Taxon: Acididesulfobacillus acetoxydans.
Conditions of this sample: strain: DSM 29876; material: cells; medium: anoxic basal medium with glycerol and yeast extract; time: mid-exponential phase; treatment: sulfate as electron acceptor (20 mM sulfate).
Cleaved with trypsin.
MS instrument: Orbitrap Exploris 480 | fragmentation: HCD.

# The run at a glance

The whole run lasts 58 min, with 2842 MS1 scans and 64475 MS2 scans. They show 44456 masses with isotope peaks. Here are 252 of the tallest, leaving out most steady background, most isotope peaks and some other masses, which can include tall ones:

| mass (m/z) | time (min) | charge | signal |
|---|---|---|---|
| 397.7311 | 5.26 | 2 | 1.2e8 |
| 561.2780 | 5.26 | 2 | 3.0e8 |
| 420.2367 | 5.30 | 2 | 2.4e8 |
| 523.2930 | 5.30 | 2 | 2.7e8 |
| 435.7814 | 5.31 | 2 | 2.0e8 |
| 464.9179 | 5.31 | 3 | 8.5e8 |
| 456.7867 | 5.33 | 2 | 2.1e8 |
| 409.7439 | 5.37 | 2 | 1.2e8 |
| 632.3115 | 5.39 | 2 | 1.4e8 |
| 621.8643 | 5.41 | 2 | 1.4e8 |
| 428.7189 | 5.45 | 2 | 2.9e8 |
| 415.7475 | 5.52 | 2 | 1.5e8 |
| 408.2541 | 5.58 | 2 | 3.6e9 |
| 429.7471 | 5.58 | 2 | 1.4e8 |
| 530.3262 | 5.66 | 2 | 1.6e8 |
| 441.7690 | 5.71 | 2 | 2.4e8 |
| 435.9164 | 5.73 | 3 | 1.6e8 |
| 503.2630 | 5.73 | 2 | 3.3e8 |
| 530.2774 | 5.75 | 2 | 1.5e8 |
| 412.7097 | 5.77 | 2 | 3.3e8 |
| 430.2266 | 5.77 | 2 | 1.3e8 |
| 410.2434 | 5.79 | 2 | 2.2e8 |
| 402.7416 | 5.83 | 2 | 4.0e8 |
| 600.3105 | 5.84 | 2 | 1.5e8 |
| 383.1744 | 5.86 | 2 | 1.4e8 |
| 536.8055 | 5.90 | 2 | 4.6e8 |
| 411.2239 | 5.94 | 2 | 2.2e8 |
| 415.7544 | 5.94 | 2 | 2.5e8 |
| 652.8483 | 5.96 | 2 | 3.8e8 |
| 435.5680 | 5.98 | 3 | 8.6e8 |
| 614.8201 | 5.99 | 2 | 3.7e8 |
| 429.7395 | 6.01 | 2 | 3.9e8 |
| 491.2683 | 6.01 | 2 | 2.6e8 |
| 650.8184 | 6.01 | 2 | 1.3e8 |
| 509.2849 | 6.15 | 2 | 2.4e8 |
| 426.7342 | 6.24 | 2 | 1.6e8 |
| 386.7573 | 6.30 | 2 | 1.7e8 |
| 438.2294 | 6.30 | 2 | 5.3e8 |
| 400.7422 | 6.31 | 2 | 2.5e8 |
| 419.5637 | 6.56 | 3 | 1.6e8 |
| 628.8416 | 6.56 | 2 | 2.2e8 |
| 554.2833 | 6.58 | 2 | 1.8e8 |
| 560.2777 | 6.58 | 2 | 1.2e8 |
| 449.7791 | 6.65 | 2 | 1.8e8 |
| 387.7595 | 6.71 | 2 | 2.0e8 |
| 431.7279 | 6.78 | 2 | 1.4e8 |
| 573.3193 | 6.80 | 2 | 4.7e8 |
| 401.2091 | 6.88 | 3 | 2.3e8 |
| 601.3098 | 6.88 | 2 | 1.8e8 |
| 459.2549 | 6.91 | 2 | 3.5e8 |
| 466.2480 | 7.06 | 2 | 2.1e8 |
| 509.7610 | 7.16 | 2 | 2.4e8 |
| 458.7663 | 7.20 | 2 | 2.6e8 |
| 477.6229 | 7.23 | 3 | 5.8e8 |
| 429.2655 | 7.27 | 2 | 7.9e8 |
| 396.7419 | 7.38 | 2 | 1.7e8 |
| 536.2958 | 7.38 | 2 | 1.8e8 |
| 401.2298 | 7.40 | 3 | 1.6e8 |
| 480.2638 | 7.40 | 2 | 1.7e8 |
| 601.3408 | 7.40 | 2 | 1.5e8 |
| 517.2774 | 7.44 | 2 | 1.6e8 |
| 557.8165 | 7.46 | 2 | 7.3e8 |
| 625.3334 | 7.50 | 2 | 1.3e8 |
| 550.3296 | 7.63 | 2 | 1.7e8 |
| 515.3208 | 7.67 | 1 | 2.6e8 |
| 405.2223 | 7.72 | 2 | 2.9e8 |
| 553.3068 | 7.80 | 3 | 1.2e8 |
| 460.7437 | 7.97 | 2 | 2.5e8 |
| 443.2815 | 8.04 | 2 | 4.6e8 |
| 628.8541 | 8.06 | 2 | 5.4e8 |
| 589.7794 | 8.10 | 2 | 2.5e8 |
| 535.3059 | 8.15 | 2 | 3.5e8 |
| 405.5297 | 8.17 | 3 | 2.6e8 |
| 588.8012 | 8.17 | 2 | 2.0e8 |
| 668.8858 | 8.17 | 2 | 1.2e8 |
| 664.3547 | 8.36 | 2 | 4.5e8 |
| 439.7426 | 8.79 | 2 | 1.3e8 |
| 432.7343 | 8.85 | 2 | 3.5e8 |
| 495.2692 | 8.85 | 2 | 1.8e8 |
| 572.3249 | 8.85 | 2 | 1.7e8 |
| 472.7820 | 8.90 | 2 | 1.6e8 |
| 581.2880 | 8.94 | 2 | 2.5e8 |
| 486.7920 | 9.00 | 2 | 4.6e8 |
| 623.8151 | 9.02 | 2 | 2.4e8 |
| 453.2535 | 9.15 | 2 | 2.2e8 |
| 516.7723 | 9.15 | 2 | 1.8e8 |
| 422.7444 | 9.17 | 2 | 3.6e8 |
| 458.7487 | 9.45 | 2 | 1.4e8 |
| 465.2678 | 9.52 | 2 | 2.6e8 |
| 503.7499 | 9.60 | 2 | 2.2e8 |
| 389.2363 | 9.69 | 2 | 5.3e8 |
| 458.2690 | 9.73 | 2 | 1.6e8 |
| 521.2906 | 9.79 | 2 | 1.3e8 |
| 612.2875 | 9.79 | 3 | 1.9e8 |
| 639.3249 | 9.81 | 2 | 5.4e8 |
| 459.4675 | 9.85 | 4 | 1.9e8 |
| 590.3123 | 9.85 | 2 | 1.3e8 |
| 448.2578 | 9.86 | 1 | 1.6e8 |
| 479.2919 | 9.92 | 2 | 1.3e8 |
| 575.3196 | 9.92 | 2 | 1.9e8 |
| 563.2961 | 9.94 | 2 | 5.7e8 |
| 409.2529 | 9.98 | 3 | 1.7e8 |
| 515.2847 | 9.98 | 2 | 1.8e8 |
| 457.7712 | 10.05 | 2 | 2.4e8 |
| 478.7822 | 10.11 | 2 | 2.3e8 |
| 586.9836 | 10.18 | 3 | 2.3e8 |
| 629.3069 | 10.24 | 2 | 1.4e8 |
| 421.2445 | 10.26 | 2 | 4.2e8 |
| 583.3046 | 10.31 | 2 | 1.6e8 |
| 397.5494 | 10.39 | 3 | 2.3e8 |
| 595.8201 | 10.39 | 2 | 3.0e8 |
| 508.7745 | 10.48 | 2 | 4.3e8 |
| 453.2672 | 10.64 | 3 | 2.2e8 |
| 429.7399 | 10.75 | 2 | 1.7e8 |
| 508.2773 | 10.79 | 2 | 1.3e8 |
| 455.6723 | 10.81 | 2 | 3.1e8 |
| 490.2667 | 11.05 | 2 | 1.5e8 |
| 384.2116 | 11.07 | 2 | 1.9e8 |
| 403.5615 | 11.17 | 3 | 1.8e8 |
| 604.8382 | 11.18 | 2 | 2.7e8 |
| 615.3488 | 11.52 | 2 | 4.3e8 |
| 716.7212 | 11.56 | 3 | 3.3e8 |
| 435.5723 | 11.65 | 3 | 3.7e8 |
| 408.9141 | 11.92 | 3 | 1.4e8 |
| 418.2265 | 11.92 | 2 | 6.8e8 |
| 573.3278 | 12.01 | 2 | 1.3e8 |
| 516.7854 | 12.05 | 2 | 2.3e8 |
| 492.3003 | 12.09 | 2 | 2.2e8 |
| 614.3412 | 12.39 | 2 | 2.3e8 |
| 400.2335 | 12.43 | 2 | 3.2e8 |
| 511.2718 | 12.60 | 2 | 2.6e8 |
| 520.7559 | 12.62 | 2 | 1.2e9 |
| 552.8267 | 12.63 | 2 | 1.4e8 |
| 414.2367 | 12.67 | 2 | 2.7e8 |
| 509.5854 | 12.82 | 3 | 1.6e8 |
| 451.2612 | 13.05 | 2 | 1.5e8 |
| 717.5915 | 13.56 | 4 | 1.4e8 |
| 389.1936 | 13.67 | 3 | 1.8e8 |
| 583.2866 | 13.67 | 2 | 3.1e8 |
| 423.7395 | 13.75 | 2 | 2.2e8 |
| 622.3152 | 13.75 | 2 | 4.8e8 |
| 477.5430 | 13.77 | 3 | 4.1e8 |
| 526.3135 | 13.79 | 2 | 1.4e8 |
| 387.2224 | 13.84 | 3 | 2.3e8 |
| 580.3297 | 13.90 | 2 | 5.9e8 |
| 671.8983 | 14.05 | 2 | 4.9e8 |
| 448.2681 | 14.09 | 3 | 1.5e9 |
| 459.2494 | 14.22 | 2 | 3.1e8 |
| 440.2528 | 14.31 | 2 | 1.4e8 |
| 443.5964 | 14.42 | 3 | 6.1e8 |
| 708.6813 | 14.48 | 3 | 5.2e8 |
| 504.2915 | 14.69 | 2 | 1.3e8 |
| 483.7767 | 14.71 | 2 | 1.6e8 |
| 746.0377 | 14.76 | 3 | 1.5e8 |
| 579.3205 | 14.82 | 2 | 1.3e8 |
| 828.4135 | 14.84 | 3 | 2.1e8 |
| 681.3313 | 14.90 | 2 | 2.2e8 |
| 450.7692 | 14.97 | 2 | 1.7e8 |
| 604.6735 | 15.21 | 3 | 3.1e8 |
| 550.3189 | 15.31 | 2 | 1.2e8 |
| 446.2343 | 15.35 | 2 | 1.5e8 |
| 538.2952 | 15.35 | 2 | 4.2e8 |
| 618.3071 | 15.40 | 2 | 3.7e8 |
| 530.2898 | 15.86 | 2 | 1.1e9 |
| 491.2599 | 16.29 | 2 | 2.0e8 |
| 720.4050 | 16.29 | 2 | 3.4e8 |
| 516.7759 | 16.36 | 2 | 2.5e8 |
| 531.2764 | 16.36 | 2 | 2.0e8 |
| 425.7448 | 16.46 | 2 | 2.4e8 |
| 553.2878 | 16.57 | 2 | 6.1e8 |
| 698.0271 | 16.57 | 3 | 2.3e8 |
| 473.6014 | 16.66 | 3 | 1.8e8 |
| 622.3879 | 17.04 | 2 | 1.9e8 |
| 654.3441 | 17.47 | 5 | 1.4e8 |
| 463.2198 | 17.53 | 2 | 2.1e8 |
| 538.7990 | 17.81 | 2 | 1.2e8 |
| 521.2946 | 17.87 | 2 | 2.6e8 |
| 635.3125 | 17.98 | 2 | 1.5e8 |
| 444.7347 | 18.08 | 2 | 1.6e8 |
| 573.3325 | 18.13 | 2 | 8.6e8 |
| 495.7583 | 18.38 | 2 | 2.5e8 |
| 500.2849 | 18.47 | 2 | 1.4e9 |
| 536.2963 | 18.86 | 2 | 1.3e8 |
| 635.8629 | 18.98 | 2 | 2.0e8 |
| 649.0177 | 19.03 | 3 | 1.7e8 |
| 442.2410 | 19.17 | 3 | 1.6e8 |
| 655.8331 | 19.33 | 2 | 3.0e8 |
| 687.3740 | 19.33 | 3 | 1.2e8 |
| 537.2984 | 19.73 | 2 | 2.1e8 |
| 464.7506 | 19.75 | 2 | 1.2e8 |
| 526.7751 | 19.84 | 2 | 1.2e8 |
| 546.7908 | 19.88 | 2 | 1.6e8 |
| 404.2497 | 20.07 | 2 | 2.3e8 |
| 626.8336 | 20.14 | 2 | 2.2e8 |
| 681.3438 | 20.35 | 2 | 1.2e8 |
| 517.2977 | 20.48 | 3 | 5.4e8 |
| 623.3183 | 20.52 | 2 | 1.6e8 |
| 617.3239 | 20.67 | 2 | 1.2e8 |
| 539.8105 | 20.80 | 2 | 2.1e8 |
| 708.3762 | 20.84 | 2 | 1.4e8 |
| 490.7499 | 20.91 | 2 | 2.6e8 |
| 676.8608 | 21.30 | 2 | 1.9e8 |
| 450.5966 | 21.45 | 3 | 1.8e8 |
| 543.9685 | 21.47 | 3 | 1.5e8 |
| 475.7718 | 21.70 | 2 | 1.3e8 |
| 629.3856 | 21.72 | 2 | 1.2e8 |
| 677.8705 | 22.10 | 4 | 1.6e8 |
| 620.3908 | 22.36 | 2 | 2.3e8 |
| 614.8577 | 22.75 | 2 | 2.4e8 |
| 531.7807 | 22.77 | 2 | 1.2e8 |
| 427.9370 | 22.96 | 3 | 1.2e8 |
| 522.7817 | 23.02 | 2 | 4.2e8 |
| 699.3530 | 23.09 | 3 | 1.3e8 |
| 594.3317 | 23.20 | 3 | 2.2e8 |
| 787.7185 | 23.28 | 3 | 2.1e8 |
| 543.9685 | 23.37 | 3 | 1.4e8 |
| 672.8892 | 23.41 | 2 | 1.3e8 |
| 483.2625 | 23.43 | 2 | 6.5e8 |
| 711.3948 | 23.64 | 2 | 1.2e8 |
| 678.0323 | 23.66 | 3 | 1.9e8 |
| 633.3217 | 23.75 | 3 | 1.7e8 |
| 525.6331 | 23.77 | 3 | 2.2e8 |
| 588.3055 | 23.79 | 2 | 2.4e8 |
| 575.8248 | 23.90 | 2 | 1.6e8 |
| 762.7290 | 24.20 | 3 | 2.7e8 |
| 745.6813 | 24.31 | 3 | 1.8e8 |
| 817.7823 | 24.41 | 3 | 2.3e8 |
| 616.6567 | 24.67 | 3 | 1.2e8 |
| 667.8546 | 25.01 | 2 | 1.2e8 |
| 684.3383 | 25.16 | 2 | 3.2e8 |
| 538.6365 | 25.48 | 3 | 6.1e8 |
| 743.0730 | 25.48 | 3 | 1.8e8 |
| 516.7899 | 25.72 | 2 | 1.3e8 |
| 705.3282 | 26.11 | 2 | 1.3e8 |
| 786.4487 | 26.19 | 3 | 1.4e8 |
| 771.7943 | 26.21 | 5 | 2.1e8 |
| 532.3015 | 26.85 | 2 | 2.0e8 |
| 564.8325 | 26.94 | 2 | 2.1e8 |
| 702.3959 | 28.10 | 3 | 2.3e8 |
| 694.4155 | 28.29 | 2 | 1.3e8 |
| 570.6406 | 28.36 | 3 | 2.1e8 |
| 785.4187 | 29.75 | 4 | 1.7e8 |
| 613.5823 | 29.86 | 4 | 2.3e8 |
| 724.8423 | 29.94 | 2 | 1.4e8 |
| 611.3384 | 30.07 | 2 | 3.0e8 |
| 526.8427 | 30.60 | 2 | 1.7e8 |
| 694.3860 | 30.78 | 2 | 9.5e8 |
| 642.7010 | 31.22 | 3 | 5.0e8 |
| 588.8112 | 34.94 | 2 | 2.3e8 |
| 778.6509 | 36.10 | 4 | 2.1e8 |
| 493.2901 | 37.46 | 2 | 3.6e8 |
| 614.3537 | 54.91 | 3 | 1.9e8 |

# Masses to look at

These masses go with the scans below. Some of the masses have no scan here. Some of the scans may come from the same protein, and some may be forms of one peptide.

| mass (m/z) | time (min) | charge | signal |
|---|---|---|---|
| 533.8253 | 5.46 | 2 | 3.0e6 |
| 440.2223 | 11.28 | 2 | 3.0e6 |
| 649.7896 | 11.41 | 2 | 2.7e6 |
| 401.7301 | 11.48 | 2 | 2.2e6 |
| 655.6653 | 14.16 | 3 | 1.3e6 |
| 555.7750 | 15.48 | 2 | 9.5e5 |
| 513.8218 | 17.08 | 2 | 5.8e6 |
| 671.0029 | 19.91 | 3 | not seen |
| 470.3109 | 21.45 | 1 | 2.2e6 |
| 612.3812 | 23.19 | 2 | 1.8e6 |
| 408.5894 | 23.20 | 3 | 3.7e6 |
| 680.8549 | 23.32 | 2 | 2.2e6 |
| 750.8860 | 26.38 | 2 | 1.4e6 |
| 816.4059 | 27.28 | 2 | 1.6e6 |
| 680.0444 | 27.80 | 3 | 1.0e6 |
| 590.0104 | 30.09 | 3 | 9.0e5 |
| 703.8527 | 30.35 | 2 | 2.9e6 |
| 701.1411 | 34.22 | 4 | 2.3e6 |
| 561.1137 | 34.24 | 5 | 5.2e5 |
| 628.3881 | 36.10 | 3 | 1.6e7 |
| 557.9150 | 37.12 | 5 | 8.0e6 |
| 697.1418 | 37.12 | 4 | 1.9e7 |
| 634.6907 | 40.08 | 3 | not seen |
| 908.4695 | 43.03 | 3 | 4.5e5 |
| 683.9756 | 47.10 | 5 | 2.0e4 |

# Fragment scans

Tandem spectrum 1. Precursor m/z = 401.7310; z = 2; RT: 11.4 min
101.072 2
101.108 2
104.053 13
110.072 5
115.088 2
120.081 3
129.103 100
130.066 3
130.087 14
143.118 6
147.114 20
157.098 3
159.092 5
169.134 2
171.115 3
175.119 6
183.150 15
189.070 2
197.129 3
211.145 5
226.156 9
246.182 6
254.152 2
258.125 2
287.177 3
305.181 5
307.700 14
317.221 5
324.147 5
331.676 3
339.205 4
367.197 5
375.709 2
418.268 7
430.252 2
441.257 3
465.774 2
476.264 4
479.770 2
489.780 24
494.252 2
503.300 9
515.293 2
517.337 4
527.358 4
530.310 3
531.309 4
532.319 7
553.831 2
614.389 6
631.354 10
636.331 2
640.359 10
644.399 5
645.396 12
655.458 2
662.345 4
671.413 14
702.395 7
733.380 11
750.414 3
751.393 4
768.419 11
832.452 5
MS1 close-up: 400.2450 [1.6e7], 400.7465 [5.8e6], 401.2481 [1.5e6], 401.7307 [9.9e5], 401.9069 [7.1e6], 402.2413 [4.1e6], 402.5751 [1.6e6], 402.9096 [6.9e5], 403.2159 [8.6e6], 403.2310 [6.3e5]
Suggested sequence: MGPVISAK, 99%
Source protein: FmdE, Molybdenum formylmethanofuran dehydrogenase operon (DEACI_1996, A0A8S0WGW3)
Annotation:
101.108: imm(K)
104.053: imm(M)
129.103: y1-H2O+
130.087: y1-NH3+
147.114: y1+
189.070: b2+
254.152: GPV internal
258.125: a3+
305.181: y3+
307.700: y6++
418.268: y4+
517.337: y5+
614.389: y6+
671.413: y7+

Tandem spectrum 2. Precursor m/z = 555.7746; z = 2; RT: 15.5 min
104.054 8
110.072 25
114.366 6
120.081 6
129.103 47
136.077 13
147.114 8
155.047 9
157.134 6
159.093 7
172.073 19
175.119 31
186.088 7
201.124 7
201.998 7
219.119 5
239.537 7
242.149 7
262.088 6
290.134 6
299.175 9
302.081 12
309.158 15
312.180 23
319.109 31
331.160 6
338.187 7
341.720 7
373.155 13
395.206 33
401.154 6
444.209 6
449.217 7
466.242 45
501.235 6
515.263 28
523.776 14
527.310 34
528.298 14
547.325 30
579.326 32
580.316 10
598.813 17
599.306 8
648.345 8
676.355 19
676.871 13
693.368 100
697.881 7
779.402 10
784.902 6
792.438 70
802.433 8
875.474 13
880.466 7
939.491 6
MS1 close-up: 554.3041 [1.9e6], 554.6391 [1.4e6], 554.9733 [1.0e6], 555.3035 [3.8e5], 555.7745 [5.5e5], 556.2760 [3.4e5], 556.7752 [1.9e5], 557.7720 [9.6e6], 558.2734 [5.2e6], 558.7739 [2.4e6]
Suggested sequence: GNM(ox)VNLAGYR, 99%
Source protein: Alkyl hydroperoxide reductase subunit C-like protein (DEACI_2632, A0A8S0X5W7)
Annotation:
104.054: imm(M)
136.077: imm(Y)
155.047: b2-NH3+
172.073: b2+
175.119: y1+
242.149: LAG internal
262.088: NM(ox) internal
299.175: NLA internal
302.081: b3-NH3+
319.109: b3+
338.187: y2+
395.206: y3+
401.154: b4-NH3+
449.217: y4-NH3+
466.242: y4+
523.776: p-CH4SO++
579.326: y5+
693.368: y6+
792.438: y7+
875.474: y8-CH4SO+

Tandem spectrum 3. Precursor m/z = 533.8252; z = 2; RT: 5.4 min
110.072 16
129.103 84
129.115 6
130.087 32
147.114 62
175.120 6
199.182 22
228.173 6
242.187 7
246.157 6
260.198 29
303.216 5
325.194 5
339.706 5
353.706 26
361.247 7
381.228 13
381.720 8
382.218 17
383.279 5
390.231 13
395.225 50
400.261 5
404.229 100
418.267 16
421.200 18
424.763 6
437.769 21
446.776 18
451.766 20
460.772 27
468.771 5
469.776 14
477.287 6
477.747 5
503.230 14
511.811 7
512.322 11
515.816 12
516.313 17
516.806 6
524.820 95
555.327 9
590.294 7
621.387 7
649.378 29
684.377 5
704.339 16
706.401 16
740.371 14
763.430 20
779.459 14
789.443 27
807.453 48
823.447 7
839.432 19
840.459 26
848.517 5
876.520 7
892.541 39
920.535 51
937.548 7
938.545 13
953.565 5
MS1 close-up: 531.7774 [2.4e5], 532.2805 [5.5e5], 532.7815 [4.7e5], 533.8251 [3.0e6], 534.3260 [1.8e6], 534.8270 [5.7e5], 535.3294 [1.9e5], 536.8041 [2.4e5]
Suggested sequence: LIREHGTLK, 99%
Source protein: Carbamoyl phosphate synthase small chain (carA, A0A8S0W703)
Annotation:
110.072: imm(H)
129.103: y1-H2O+
129.115: imm(R)
130.087: y1-NH3+
147.114: y1+
199.182: a2+
242.187: y2-H2O+
260.198: y2+
325.194: b5++
353.706: b6++
361.247: y3+
383.279: b3+
395.225: b7-H2O++
400.261: y4-H2O+
404.229: b7++
418.267: y4+
451.766: b8-H2O++
460.772: b8++
468.771: y8-NH3++
477.287: y8++
512.322: b4+
524.820: p-H2O++
555.327: y5+
621.387: a5+
649.378: b5+
684.377: y6+
706.401: b6+
779.459: a7+
789.443: b7-H2O+
807.453: b7+
823.447: y7-NH3+
892.541: a8+
920.535: b8+
953.565: y8+

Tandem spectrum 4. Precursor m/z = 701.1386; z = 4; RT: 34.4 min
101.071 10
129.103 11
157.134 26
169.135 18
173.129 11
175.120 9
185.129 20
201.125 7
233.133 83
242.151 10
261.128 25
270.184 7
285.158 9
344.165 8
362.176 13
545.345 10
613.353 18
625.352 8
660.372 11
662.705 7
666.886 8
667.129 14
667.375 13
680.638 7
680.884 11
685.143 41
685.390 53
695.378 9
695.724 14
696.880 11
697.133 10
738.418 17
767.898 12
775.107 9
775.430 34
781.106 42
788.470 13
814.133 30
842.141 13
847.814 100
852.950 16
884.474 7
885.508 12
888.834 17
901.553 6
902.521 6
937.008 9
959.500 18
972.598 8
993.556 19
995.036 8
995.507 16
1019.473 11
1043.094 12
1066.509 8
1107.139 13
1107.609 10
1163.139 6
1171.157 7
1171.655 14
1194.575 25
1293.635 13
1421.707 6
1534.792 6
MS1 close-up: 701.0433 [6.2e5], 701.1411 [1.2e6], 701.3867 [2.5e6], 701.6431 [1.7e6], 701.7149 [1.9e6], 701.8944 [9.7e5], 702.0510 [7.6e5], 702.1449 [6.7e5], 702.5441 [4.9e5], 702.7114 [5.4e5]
Suggested sequence: M(ox)ITVQQVITDRDTLAQALKDKIER, 99%
Source protein: UDP-N-acetyl-D-glucosamine 6-dehydrogenase (DEACI_0263, A0A8S0XUQ6)
Annotation:
101.071: imm(Q)
173.129: TV-CO internal
175.120: y1+
201.125: TV internal
233.133: a2+
261.128: b2+
344.165: b3-H2O+
362.176: b3+
545.345: y4+
660.372: y5+
662.705: y17+++
685.143: p-CH4SO++++
685.390: p-CH4SO++++ 13C
695.724: y18+++
696.880: p-NH3++++
697.133: p-NH3++++ 13C
738.418: y19+++
781.106: y20+++
788.470: y6+
814.133: y21+++
847.814: y22+++
885.508: y23+++
901.553: y7+
937.008: y16++
972.598: y8+
993.556: y17++
1043.094: y18++
1107.139: y19++
1171.157: y20++
1171.655: y20++ 13C
Likely also present: LAGGVAVIQVGAATETEMKEK/3 at m/z 701.38, with b2+ 185.129, b3+ 242.151, y9+ 1066.509, y11+ 1194.575, y13+ 1421.707, y14+ 1534.792

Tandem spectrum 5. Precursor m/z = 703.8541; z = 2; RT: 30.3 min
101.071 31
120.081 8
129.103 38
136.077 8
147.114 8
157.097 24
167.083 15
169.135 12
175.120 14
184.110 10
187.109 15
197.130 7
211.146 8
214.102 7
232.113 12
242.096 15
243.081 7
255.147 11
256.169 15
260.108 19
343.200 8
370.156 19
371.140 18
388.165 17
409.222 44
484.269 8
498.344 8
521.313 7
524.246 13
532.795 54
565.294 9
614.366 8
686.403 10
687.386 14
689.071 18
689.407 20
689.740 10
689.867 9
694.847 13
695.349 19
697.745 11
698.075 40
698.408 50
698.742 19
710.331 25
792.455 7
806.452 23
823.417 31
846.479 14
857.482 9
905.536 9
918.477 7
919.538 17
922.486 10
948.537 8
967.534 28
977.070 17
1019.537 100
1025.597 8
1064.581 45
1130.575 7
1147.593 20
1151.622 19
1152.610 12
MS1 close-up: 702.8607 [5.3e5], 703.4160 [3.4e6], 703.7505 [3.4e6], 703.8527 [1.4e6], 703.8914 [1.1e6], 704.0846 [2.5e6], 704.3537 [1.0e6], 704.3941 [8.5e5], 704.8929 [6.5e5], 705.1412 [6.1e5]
Suggested sequence: QMQPVLWDYRA, 99%
Source protein: Dipicolinic acid synthetase, subunit B (DEACI_0974, A0A8S0VY25)
Annotation:
101.071: a1+
136.077: imm(Y)
232.113: a2+
242.096: b2-H2O+
243.081: b2-NH3+
260.108: b2+
370.156: b3-H2O+
371.140: b3-NH3+
388.165: b3+
409.222: y3+
524.246: y4+
565.294: y9-H2O++
694.847: p-H2O++
695.349: p-NH3++
710.331: y5+
823.417: y6+
922.486: y7+
1019.537: y8+
1130.575: y9-NH3+
1147.593: y9+
Likely also present: GVVSPPYSVNFLK/2 at m/z 703.89, with y1+ 147.114, b2+ 157.097, b3+ 256.169, b4+ 343.200, y4+ 521.313, y8+ 967.534, y9+ 1064.581, y10+ 1151.622

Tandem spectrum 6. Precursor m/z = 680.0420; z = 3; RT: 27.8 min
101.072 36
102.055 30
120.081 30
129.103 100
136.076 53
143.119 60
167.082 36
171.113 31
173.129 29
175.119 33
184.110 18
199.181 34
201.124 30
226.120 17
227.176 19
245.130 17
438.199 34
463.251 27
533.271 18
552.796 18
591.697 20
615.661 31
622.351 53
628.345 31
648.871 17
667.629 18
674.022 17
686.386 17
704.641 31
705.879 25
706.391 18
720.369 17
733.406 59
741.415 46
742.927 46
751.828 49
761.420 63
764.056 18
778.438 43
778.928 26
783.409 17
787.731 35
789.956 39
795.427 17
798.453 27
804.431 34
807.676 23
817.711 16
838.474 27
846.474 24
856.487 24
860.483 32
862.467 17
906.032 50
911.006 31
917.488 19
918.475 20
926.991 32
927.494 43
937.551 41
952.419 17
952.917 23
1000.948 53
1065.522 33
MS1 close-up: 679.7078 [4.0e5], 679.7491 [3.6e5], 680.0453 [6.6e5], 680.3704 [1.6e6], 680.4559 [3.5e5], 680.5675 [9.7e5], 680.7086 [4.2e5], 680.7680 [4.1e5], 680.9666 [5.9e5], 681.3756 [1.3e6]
Suggested sequence: LKAWEPPQDLVAQVSTQK, 90%
Source protein: Carbamoyl phosphate synthase small chain (carA, A0A8S0W703)
Annotation:
101.072: imm(Q)
102.055: imm(E)
129.103: y1-H2O+
463.251: y4+
533.271: b9++
628.345: b5+
705.879: y13++
761.420: y7+
860.483: y8+

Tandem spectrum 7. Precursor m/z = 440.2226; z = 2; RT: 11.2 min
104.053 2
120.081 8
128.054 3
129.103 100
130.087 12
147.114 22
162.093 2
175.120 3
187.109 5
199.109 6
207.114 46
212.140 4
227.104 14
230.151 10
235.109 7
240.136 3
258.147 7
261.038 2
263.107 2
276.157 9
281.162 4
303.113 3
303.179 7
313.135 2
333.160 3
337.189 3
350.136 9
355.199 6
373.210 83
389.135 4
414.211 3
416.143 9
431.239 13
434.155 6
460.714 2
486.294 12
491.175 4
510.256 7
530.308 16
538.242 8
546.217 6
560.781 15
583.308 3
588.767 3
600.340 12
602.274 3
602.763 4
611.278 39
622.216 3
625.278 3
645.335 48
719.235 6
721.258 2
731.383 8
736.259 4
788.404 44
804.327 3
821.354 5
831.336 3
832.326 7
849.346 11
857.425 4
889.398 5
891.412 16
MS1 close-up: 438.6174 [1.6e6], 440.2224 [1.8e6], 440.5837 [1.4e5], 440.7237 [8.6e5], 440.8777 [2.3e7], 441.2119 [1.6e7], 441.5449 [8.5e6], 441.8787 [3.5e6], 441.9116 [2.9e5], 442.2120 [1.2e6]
Suggested sequence: SFDVQGAR, 99%
Source protein: 5'-nucleotidase (DEACI_2595, A0A8S0XY23)
Annotation:
120.081: imm(F)
175.120: y1+
207.114: a2+
235.109: b2+
303.179: y3+
350.136: b3+
414.211: y4-NH3+
431.239: y4+
530.308: y5+
645.335: y6+

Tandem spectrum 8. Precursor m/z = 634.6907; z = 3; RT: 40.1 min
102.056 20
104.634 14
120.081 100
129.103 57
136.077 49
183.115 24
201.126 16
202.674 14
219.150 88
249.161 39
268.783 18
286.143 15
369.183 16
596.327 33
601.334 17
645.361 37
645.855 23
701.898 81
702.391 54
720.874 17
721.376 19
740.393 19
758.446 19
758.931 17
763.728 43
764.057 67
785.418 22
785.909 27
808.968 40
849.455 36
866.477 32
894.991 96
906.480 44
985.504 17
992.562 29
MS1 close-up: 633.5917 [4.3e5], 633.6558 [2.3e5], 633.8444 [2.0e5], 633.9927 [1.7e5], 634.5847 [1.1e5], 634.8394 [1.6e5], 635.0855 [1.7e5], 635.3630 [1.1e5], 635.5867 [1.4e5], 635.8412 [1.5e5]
Suggested sequence: IGDTLLVEFGNRVLEAR, 90%
Source protein: RQC P-site tRNA stabilizing factor (rqcP, A0A8S0WVV9)
Annotation:
102.056: imm(E)
120.081: imm(F)
286.143: b3+
369.183: b4-H2O+
645.361: y11++
701.898: y12++
758.446: y13++
808.968: y14++
866.477: y15++
894.991: y16++

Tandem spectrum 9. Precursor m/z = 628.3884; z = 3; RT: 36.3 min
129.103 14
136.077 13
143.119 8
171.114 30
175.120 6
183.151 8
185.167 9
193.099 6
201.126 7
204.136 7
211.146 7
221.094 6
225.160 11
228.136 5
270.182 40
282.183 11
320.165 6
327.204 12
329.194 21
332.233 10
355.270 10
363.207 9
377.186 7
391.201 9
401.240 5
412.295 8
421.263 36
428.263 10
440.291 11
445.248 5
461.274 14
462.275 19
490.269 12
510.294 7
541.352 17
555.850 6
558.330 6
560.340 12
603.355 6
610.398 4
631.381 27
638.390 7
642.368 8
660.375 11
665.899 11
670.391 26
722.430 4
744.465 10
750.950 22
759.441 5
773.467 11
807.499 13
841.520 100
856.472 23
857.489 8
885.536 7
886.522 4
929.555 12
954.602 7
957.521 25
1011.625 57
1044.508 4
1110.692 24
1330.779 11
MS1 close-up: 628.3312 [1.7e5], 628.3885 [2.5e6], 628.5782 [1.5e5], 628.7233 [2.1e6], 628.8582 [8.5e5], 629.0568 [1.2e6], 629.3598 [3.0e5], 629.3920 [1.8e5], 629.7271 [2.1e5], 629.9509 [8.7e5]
Suggested sequence: IGVIGLGYVGLPLAVEKGK, 99%
Source protein: UDP-N-acetyl-D-glucosamine 6-dehydrogenase (DEACI_0263, A0A8S0XUQ6)
Annotation:
129.103: y1-H2O+
136.077: imm(Y)
143.119: a2+
171.114: b2+
183.151: LP-CO internal
193.099: GY-CO internal
204.136: y2+
211.146: LP internal
221.094: GY internal
228.136: GLG internal
270.182: b3+
282.183: PLA internal
320.165: GYV internal
327.204: GVIG internal
332.233: y3+
377.186: GYVG internal
391.201: GLGY internal
412.295: a5+
421.263: y8++
440.291: b5+
461.274: y4+
510.294: PLAVE internal
555.850: y11++
560.340: y5+
610.398: b7+
631.381: y6+
638.390: PLAVEK internal
665.899: y13++
722.430: y14++
744.465: y7+
750.950: y15++
773.467: b8+
807.499: y16++
841.520: y8+
885.536: y18++
929.555: b10+
954.602: y9+
1011.625: y10+
1110.692: y11+
1330.779: y13+
Likely also present: LSVTWELVPGR/2 at m/z 628.86, with y1+ 175.120, b2+ 201.126, y3+ 329.194, b4+ 401.240, y4+ 428.263, y5+ 541.352, y6+ 670.391, y7+ 856.472, y8+ 957.521

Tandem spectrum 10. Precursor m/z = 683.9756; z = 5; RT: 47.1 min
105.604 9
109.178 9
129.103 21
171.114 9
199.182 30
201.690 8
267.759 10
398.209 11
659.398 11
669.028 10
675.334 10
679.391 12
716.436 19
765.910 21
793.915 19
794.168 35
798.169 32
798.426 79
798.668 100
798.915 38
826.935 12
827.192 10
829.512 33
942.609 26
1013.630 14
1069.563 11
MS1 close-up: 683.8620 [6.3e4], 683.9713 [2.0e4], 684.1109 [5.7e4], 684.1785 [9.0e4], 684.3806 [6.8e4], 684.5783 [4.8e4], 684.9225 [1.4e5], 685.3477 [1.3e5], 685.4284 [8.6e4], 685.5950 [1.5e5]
Suggested sequence: unassigned

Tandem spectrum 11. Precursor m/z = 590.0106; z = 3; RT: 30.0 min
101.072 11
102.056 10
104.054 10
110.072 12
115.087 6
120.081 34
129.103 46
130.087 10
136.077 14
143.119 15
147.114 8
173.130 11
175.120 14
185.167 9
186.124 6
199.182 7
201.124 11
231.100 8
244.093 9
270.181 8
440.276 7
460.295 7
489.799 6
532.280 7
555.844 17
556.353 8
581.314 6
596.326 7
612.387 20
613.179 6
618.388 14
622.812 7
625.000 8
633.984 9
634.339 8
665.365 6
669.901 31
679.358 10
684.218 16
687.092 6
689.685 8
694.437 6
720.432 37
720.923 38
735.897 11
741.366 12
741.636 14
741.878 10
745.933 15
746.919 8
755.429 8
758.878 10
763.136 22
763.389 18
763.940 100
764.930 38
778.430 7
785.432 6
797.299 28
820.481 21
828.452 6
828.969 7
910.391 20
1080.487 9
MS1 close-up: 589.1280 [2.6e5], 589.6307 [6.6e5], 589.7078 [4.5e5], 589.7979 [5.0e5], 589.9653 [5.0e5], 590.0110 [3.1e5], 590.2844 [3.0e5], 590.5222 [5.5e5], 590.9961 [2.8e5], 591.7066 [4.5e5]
Suggested sequence: GAISTDLAQSLPVLARR, 90%
Source protein: Carbamoyl phosphate synthase small chain (carA, A0A8S0W703)
Annotation:
101.072: a2+
175.120: y1+
555.844: y10++
612.387: y11++
669.901: y12++
694.437: y6-NH3+
720.432: y13++
755.429: y14-NH3++
763.940: y14++
820.481: y15++

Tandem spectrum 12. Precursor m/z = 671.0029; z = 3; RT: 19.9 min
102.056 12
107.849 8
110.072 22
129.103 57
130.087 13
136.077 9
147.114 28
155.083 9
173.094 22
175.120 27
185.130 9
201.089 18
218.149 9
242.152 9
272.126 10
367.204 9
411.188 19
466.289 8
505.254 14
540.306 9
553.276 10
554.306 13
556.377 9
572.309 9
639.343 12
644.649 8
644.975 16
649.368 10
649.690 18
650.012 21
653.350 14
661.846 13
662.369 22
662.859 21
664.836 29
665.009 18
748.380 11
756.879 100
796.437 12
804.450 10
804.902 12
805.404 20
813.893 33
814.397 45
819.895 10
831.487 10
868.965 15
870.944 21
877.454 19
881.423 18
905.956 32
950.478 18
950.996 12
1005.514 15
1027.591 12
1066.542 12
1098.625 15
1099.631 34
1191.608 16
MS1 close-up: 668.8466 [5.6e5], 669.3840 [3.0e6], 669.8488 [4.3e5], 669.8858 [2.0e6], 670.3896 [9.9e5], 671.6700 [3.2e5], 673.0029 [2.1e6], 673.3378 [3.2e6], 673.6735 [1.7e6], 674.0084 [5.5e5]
Suggested sequence: EAALNPSHWQMEKNLSR, 99%
Source protein: Carbamoyl phosphate synthase small chain (carA, A0A8S0W703)
Annotation:
102.056: a1+
110.072: imm(H)
173.094: a2+
175.120: y1+
201.089: b2+
272.126: b3+
367.204: b4-H2O+
664.836: y10++
665.009: p-H2O+++
756.879: y12++
804.902: y13-H2O++
805.404: y13-H2O++ 13C
813.893: y13++
814.397: y13++ 13C
877.454: y7+
905.956: y15++
1005.514: y8+
1191.608: y9+

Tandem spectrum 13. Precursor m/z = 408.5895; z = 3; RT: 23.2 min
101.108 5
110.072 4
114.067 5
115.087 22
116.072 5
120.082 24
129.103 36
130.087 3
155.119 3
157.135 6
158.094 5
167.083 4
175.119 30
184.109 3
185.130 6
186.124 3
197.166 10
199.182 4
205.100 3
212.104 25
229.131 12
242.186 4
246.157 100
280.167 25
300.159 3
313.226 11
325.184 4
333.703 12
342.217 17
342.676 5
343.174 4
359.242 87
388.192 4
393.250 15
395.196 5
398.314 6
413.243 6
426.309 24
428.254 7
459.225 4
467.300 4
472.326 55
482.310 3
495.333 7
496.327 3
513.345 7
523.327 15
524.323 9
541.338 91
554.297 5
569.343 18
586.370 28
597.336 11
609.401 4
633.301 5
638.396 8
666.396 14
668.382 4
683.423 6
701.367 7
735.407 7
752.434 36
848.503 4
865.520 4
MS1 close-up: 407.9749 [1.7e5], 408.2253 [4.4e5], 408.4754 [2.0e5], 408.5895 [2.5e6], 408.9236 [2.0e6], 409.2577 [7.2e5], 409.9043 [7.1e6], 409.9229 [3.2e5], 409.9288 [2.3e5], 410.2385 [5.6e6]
Suggested sequence: KLALDPNLIAR, 99%
Source protein: D-lysine 5,6-aminomutase alpha subunit (DEACI_2074, A0A8S0W384)
Annotation:
101.108: a1+
157.135: LA-CO internal
158.094: y1-NH3+
175.119: y1+
184.109: PN-CO internal
185.130: LA internal
212.104: PN internal
229.131: y2-NH3+
242.186: b2+
246.157: y2+
300.159: ALD internal
313.226: b3+
333.703: y6-NH3++
342.217: y6++
359.242: y3+
398.314: a4+
413.243: LALD internal
426.309: b4+
472.326: y4+
513.345: a5+
523.327: b5-H2O+
541.338: b5+
569.343: y5-NH3+
586.370: y5+
638.396: b6+
666.396: y6-NH3+
683.423: y6+
735.407: b7-NH3+
752.434: b7+
865.520: b8+

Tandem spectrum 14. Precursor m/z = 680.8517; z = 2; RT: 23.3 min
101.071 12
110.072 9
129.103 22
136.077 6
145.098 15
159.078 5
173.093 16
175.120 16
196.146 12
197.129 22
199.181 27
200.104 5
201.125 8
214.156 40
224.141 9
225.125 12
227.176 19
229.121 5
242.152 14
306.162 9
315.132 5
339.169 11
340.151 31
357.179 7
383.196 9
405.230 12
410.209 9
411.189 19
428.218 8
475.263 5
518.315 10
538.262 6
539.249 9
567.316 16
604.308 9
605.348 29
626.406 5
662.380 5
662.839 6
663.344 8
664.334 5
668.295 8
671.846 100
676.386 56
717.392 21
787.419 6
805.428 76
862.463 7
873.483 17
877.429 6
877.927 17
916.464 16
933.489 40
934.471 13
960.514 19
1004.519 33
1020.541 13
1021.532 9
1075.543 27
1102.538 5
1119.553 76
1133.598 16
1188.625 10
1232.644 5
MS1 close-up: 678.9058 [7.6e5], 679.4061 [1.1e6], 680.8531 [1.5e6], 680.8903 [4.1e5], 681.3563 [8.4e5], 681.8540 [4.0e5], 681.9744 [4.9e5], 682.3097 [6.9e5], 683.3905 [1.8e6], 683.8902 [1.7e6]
Suggested sequence: QLDAQEASLVMR, 99%
Source protein: Recombinase (DEACI_1833, A0A8S0X4Y4)
Annotation:
101.071: a1+
159.078: AS internal
175.120: y1+
200.104: AQ internal
201.125: SL internal
214.156: a2+
224.141: b2-H2O+
225.125: b2-NH3+
229.121: LD internal
242.152: b2+
306.162: y2+
315.132: DAQ internal
339.169: b3-H2O+
340.151: b3-NH3+
357.179: b3+
405.230: y3+
410.209: b4-H2O+
411.189: b4-NH3+
428.218: b4+
518.315: y4+
538.262: b5-H2O+
539.249: b5-NH3+
605.348: y5+
668.295: b6-NH3+
671.846: p-H2O++
676.386: y6+
787.419: y7-H2O+
805.428: y7+
916.464: y8-NH3+
933.489: y8+
1004.519: y9+
1119.553: y10+
1232.644: y11+
Likely also present: TALDSGVLENVSR/2 at m/z 680.86, with b2+ 173.093, y4+ 475.263, y5+ 604.308, y6+ 717.392, y8+ 873.483, y9+ 960.514, y10+ 1075.543, y11+ 1188.625

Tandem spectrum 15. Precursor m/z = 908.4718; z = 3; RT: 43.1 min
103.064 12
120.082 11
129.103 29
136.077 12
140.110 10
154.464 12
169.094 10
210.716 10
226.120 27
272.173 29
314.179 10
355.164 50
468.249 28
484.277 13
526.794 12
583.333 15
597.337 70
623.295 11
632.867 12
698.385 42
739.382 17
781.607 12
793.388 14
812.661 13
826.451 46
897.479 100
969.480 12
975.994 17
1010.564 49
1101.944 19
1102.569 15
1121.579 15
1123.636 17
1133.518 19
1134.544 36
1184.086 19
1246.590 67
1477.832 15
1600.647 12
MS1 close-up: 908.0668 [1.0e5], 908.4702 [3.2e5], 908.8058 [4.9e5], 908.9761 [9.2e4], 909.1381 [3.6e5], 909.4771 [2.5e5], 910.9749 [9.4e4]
Suggested sequence: MKVSDFDFYLPQELIAQTPVEPR, 90%
Source protein: S-adenosylmethionine:tRNA ribosyltransferase-isomerase (queA, A0A8S0WG88)
Annotation:
120.082: imm(F)
136.077: imm(Y)
226.120: PQ internal
272.173: y2+
355.164: PQE internal
468.249: LPQE internal
484.277: QELI internal
597.337: y5+
698.385: y6+
826.451: y7+
897.479: y8+
1010.564: y9+
1123.636: y10+
1133.518: b9+
1246.590: b10+

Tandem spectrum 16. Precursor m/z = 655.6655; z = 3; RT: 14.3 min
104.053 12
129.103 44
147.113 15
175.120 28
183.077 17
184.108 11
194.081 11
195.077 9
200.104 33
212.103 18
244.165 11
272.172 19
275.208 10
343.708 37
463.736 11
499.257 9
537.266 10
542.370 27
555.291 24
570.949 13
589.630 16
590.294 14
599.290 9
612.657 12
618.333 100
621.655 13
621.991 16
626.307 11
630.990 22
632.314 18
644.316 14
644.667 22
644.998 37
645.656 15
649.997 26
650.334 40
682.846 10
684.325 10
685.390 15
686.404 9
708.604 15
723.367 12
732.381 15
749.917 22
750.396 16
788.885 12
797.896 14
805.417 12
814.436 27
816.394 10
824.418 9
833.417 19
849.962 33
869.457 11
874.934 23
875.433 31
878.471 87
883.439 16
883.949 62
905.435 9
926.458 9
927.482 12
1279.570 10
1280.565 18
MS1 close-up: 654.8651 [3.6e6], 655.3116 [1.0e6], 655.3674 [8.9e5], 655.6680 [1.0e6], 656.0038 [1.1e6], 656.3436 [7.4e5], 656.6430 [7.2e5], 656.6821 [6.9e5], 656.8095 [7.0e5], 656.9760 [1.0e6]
Suggested sequence: AQTAMVGDRSFDVQGARR, 60%
Source protein: 5'-nucleotidase (DEACI_2595, A0A8S0XY23), if the peptide is right
Annotation:
104.053: imm(M)
175.120: y1+
183.077: b2-NH3+
200.104: b2+
343.708: y6++
649.997: p-NH3+++
650.334: p-NH3+++ 13C
686.404: y6+
723.367: y13-NH3++
788.885: y14-NH3++
824.418: y15-NH3++
874.934: y16-NH3++
875.433: y16-NH3++ 13C
883.439: y16++
1279.570: b12+

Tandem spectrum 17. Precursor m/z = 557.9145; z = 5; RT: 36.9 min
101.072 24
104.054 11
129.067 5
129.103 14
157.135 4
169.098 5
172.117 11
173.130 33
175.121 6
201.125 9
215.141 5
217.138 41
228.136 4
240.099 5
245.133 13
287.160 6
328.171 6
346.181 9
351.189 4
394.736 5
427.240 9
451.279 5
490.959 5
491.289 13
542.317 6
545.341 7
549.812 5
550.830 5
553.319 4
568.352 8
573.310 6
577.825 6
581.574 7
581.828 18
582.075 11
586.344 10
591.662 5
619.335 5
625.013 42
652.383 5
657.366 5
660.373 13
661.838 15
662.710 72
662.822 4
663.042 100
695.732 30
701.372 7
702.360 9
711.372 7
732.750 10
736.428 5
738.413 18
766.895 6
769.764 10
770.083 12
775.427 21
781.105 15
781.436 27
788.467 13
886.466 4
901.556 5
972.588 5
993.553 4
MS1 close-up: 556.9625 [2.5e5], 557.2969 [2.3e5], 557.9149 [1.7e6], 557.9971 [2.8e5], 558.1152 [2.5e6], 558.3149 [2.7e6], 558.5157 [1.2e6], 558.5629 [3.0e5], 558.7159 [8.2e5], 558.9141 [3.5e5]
Compared with scan 4, the neutral mass is about 15.99 Da lighter. The peaks in common include that scan's y6+, y7+, y8+, y17++, y17+++, y18+++, y19+++ and y20+++. Shifted by that mass: that scan's b2+ to 245.133, b3+ to 346.181.
Suggested sequence: MITVQQVITDRDTLAQALKDKIER, 99%
Source protein: UDP-N-acetyl-D-glucosamine 6-dehydrogenase (DEACI_0263, A0A8S0XUQ6)
Annotation:
101.072: imm(Q)
104.054: imm(M)
173.130: TV-CO internal
175.121: y1+
201.125: TV internal
215.141: IT internal
217.138: a2+
228.136: VQ internal
245.133: b2+
328.171: b3-H2O+
346.181: b3+
394.736: y6++
427.240: b4-H2O+
451.279: y7++
542.317: y9-NH3++
545.341: y4+
550.830: y9++
573.310: b5+
577.825: y10-NH3++
586.344: y10++
625.013: y16+++
660.373: y5+
662.710: y17+++
663.042: y17+++ 13C
695.732: y18+++
701.372: b6+
738.413: y19+++
781.105: y20+++
781.436: y20+++ 13C
788.467: y6+
901.556: y7+
972.588: y8+
993.553: y17++

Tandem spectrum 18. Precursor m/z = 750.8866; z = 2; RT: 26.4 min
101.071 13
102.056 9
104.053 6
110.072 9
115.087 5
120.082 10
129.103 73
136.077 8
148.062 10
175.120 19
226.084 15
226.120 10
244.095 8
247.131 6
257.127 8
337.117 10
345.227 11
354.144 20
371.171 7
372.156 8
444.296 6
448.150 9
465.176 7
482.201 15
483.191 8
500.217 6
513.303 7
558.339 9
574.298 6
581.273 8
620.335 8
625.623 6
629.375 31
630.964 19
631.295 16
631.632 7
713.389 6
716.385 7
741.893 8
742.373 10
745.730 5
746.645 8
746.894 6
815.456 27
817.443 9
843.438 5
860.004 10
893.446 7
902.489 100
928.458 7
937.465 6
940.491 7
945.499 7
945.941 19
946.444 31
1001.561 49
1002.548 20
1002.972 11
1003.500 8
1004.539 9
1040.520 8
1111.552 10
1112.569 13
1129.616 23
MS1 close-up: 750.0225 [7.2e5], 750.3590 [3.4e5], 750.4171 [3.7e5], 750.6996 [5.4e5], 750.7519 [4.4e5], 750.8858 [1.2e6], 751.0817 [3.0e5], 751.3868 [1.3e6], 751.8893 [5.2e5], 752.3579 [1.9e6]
Suggested sequence: ENQQVSWANVGLR, 99%
Source protein: Recombinase (DEACI_1833, A0A8S0X4Y4)
Annotation:
101.071: imm(Q)
102.056: a1+
175.120: y1+
226.084: b2-H2O+
244.095: b2+
257.127: QQ internal
345.227: y3+
354.144: b3-H2O+
371.171: NQQ internal
372.156: b3+
444.296: y4+
482.201: b4-H2O+
483.191: b4-NH3+
500.217: b4+
558.339: y5+
581.273: b5-H2O+
620.335: y11-H2O++
629.375: y6+
742.373: p-NH3++
815.456: y7+
902.489: y8+
1001.561: y9+
1129.616: y10+

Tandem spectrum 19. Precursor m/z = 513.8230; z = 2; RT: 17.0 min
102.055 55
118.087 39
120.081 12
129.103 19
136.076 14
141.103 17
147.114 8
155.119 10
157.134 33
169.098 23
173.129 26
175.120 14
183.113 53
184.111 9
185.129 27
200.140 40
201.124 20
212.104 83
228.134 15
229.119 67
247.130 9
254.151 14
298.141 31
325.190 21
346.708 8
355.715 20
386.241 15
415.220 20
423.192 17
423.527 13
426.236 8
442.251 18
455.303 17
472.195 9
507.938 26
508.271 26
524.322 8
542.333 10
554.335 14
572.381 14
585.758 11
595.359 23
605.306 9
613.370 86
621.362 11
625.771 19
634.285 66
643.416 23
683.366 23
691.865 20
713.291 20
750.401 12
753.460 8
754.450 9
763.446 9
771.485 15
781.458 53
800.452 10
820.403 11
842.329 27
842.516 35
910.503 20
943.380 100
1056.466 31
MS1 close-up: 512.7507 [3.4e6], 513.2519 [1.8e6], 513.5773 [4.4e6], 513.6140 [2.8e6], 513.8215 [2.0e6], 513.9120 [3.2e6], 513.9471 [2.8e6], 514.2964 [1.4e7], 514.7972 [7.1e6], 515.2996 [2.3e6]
Suggested sequence: ALAQAGVVGIK, 90%
Source protein: Carbamoyl phosphate synthase small chain (carA, A0A8S0W703)
Annotation:
129.103: y1-H2O+
147.114: y1+
157.134: a2+
185.129: b2+
386.241: y8++
572.381: y6+
643.416: y7+
754.450: y8-NH3+
771.485: y8+
842.516: y9+
Likely also present: NLKVSAPAEV/2 at m/z 514.30, with y1+ 118.087, b2+ 228.134, y2+ 247.130, y4+ 415.220, b4+ 455.303, b5+ 542.333, b6+ 613.370, b8+ 781.458, y8+ 800.452, b9+ 910.503

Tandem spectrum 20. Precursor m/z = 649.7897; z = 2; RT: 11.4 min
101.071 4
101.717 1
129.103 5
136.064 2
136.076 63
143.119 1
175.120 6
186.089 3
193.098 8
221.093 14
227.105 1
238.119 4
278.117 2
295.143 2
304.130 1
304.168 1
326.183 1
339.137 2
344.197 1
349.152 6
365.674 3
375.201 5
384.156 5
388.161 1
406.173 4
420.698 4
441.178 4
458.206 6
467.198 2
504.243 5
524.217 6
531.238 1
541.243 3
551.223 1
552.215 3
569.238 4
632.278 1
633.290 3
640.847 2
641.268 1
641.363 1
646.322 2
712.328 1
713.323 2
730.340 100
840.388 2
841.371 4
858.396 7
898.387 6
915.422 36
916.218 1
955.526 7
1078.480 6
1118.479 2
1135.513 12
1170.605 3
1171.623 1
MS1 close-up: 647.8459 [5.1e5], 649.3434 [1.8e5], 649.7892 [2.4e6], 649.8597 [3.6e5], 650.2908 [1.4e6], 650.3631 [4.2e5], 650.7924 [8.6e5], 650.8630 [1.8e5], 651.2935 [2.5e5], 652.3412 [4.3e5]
Suggested sequence: YGYGQPEEAER, 99%
Source protein: 5'-nucleotidase (DEACI_2595, A0A8S0XY23)
Annotation:
101.071: imm(Q)
136.076: imm(Y)
175.120: y1+
186.089: GQ internal
193.098: a2+
221.093: b2+
227.105: PE internal
278.117: GYG internal
349.152: YGQ internal
365.674: y6++
375.201: y3+
384.156: b3+
406.173: GYGQ internal
420.698: y7-H2O++
441.178: b4+
504.243: y4+
531.238: y9-NH3++
541.243: a5+
551.223: b5-H2O+
552.215: b5-NH3+
569.238: b5+
633.290: y5+
641.268: p-NH3++
712.328: y6-H2O+
730.340: y6+
840.388: y7-H2O+
841.371: y7-NH3+
858.396: y7+
898.387: y8-NH3+
915.422: y8+
1078.480: y9+
1118.479: y10-NH3+
1135.513: y10+

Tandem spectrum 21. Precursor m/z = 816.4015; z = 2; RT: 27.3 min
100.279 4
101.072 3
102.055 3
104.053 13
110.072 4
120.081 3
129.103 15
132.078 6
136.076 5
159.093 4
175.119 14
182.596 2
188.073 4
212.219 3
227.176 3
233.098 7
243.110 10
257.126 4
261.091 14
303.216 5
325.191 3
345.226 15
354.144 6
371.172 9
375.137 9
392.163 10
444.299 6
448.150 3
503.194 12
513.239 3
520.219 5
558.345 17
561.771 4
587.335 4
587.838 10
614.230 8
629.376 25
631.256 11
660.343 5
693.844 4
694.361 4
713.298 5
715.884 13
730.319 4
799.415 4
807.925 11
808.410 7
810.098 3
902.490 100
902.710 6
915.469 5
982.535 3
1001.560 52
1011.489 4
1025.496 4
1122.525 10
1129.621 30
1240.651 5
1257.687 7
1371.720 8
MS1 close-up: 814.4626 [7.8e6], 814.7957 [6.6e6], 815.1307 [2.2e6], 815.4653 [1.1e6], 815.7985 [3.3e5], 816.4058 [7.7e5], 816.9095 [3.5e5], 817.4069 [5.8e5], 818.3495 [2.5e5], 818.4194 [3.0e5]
Relative to scan 18, this peptide measures about 131.03 Da heavier. Recurring here: that scan's y1+, y3+, y4+, y5+, y6+, y8+, y9+ and y10+. Shifted by that mass: scan 18's b3+ to 503.194 (b4+ here), b4+ to 631.256 (b5+ here).
Suggested sequence: MENQQVSWANVGLR, 90%
Source protein: Recombinase (DEACI_1833, A0A8S0X4Y4)
Annotation:
101.072: imm(Q)
102.055: imm(E)
104.053: imm(M)
159.093: imm(W)
175.119: y1+
233.098: a2+
243.110: NQ internal
257.126: QQ internal
261.091: b2+
345.226: y3+
371.172: NQQ internal
375.137: b3+
444.299: y4+
503.194: b4+
558.345: y5+
614.230: b5-NH3+
629.376: y6+
631.256: b5+
713.298: b6-NH3+
730.319: b6+
902.490: y8+
1001.560: y9+
1129.621: y10+
1240.651: y11-NH3+
1257.687: y11+
1371.720: y12+

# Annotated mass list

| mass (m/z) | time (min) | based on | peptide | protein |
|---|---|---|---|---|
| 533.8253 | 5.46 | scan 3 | LIREHGTLK | carA |
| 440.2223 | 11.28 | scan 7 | SFDVQGAR | 5'-nucleotidase (A0A8S0XY23) |
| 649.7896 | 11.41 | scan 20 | YGYGQPEEAER | 5'-nucleotidase (A0A8S0XY23) |
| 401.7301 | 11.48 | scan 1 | MGPVISAK | FmdE, Molybdenum formylmethanofuran dehydrogenase operon (A0A8S0WGW3) |
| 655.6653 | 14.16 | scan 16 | AQTAMVGDRSFDVQGARR (uncertain) | 5'-nucleotidase (A0A8S0XY23), if the peptide is right |
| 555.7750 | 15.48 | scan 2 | GNM(ox)VNLAGYR | Alkyl hydroperoxide reductase subunit C-like protein (A0A8S0X5W7) |
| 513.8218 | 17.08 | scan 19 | ALAQAGVVGIK | carA |
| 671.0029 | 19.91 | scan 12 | EAALNPSHWQMEKNLSR | carA |
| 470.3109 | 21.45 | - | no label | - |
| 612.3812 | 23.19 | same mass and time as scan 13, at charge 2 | KLALDPNLIAR | D-lysine 5,6-aminomutase alpha subunit (A0A8S0W384) |
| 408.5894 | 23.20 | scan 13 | KLALDPNLIAR | D-lysine 5,6-aminomutase alpha subunit (A0A8S0W384) |
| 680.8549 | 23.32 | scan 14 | QLDAQEASLVMR | Recombinase (A0A8S0X4Y4) |
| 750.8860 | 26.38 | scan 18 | ENQQVSWANVGLR | Recombinase (A0A8S0X4Y4) |
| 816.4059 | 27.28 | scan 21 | MENQQVSWANVGLR | Recombinase (A0A8S0X4Y4) |
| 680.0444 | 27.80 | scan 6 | LKAWEPPQDLVAQVSTQK | carA |
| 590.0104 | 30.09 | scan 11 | GAISTDLAQSLPVLARR | carA |
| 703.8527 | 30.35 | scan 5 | QMQPVLWDYRA | Dipicolinic acid synthetase, subunit B (A0A8S0VY25) |
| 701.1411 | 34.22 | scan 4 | M(ox)ITVQQVITDRDTLAQALKDKIER | UDP-N-acetyl-D-glucosamine 6-dehydrogenase (A0A8S0XUQ6) |
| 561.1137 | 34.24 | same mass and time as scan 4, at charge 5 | M(ox)ITVQQVITDRDTLAQALKDKIER | UDP-N-acetyl-D-glucosamine 6-dehydrogenase (A0A8S0XUQ6) |
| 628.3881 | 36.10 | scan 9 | IGVIGLGYVGLPLAVEKGK | UDP-N-acetyl-D-glucosamine 6-dehydrogenase (A0A8S0XUQ6) |
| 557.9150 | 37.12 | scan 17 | MITVQQVITDRDTLAQALKDKIER | UDP-N-acetyl-D-glucosamine 6-dehydrogenase (A0A8S0XUQ6) |
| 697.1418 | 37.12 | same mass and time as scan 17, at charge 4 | MITVQQVITDRDTLAQALKDKIER | UDP-N-acetyl-D-glucosamine 6-dehydrogenase (A0A8S0XUQ6) |
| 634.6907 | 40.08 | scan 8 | IGDTLLVEFGNRVLEAR | rqcP |
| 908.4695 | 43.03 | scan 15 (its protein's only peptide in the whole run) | MKVSDFDFYLPQELIAQTPVEPR | queA (rests on one peptide) |
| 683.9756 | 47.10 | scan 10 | no label | - |

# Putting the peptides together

- Scans 3, 6, 11, 12 and 19: 5 peptides of Carbamoyl phosphate synthase small chain (carA, A0A8S0W703). These scans cover residues 82-109 and 119-162 of its 521 residues.
- Scans 4, 9 and 17: 2 peptides of UDP-N-acetyl-D-glucosamine 6-dehydrogenase (DEACI_0263, A0A8S0XUQ6). These scans cover residues 1-24 and 29-47 of its 451 residues.
- Scans 7 and 20: 2 peptides of 5'-nucleotidase (DEACI_2595, A0A8S0XY23). These scans cover residues 170-177 and 188-198 of its 216 residues. Scan 16 may belong here too.
- Scans 14, 18 and 21: 3 peptides of Recombinase (DEACI_1833, A0A8S0X4Y4). These scans cover residues 1-14 and 28-39 of its 116 residues.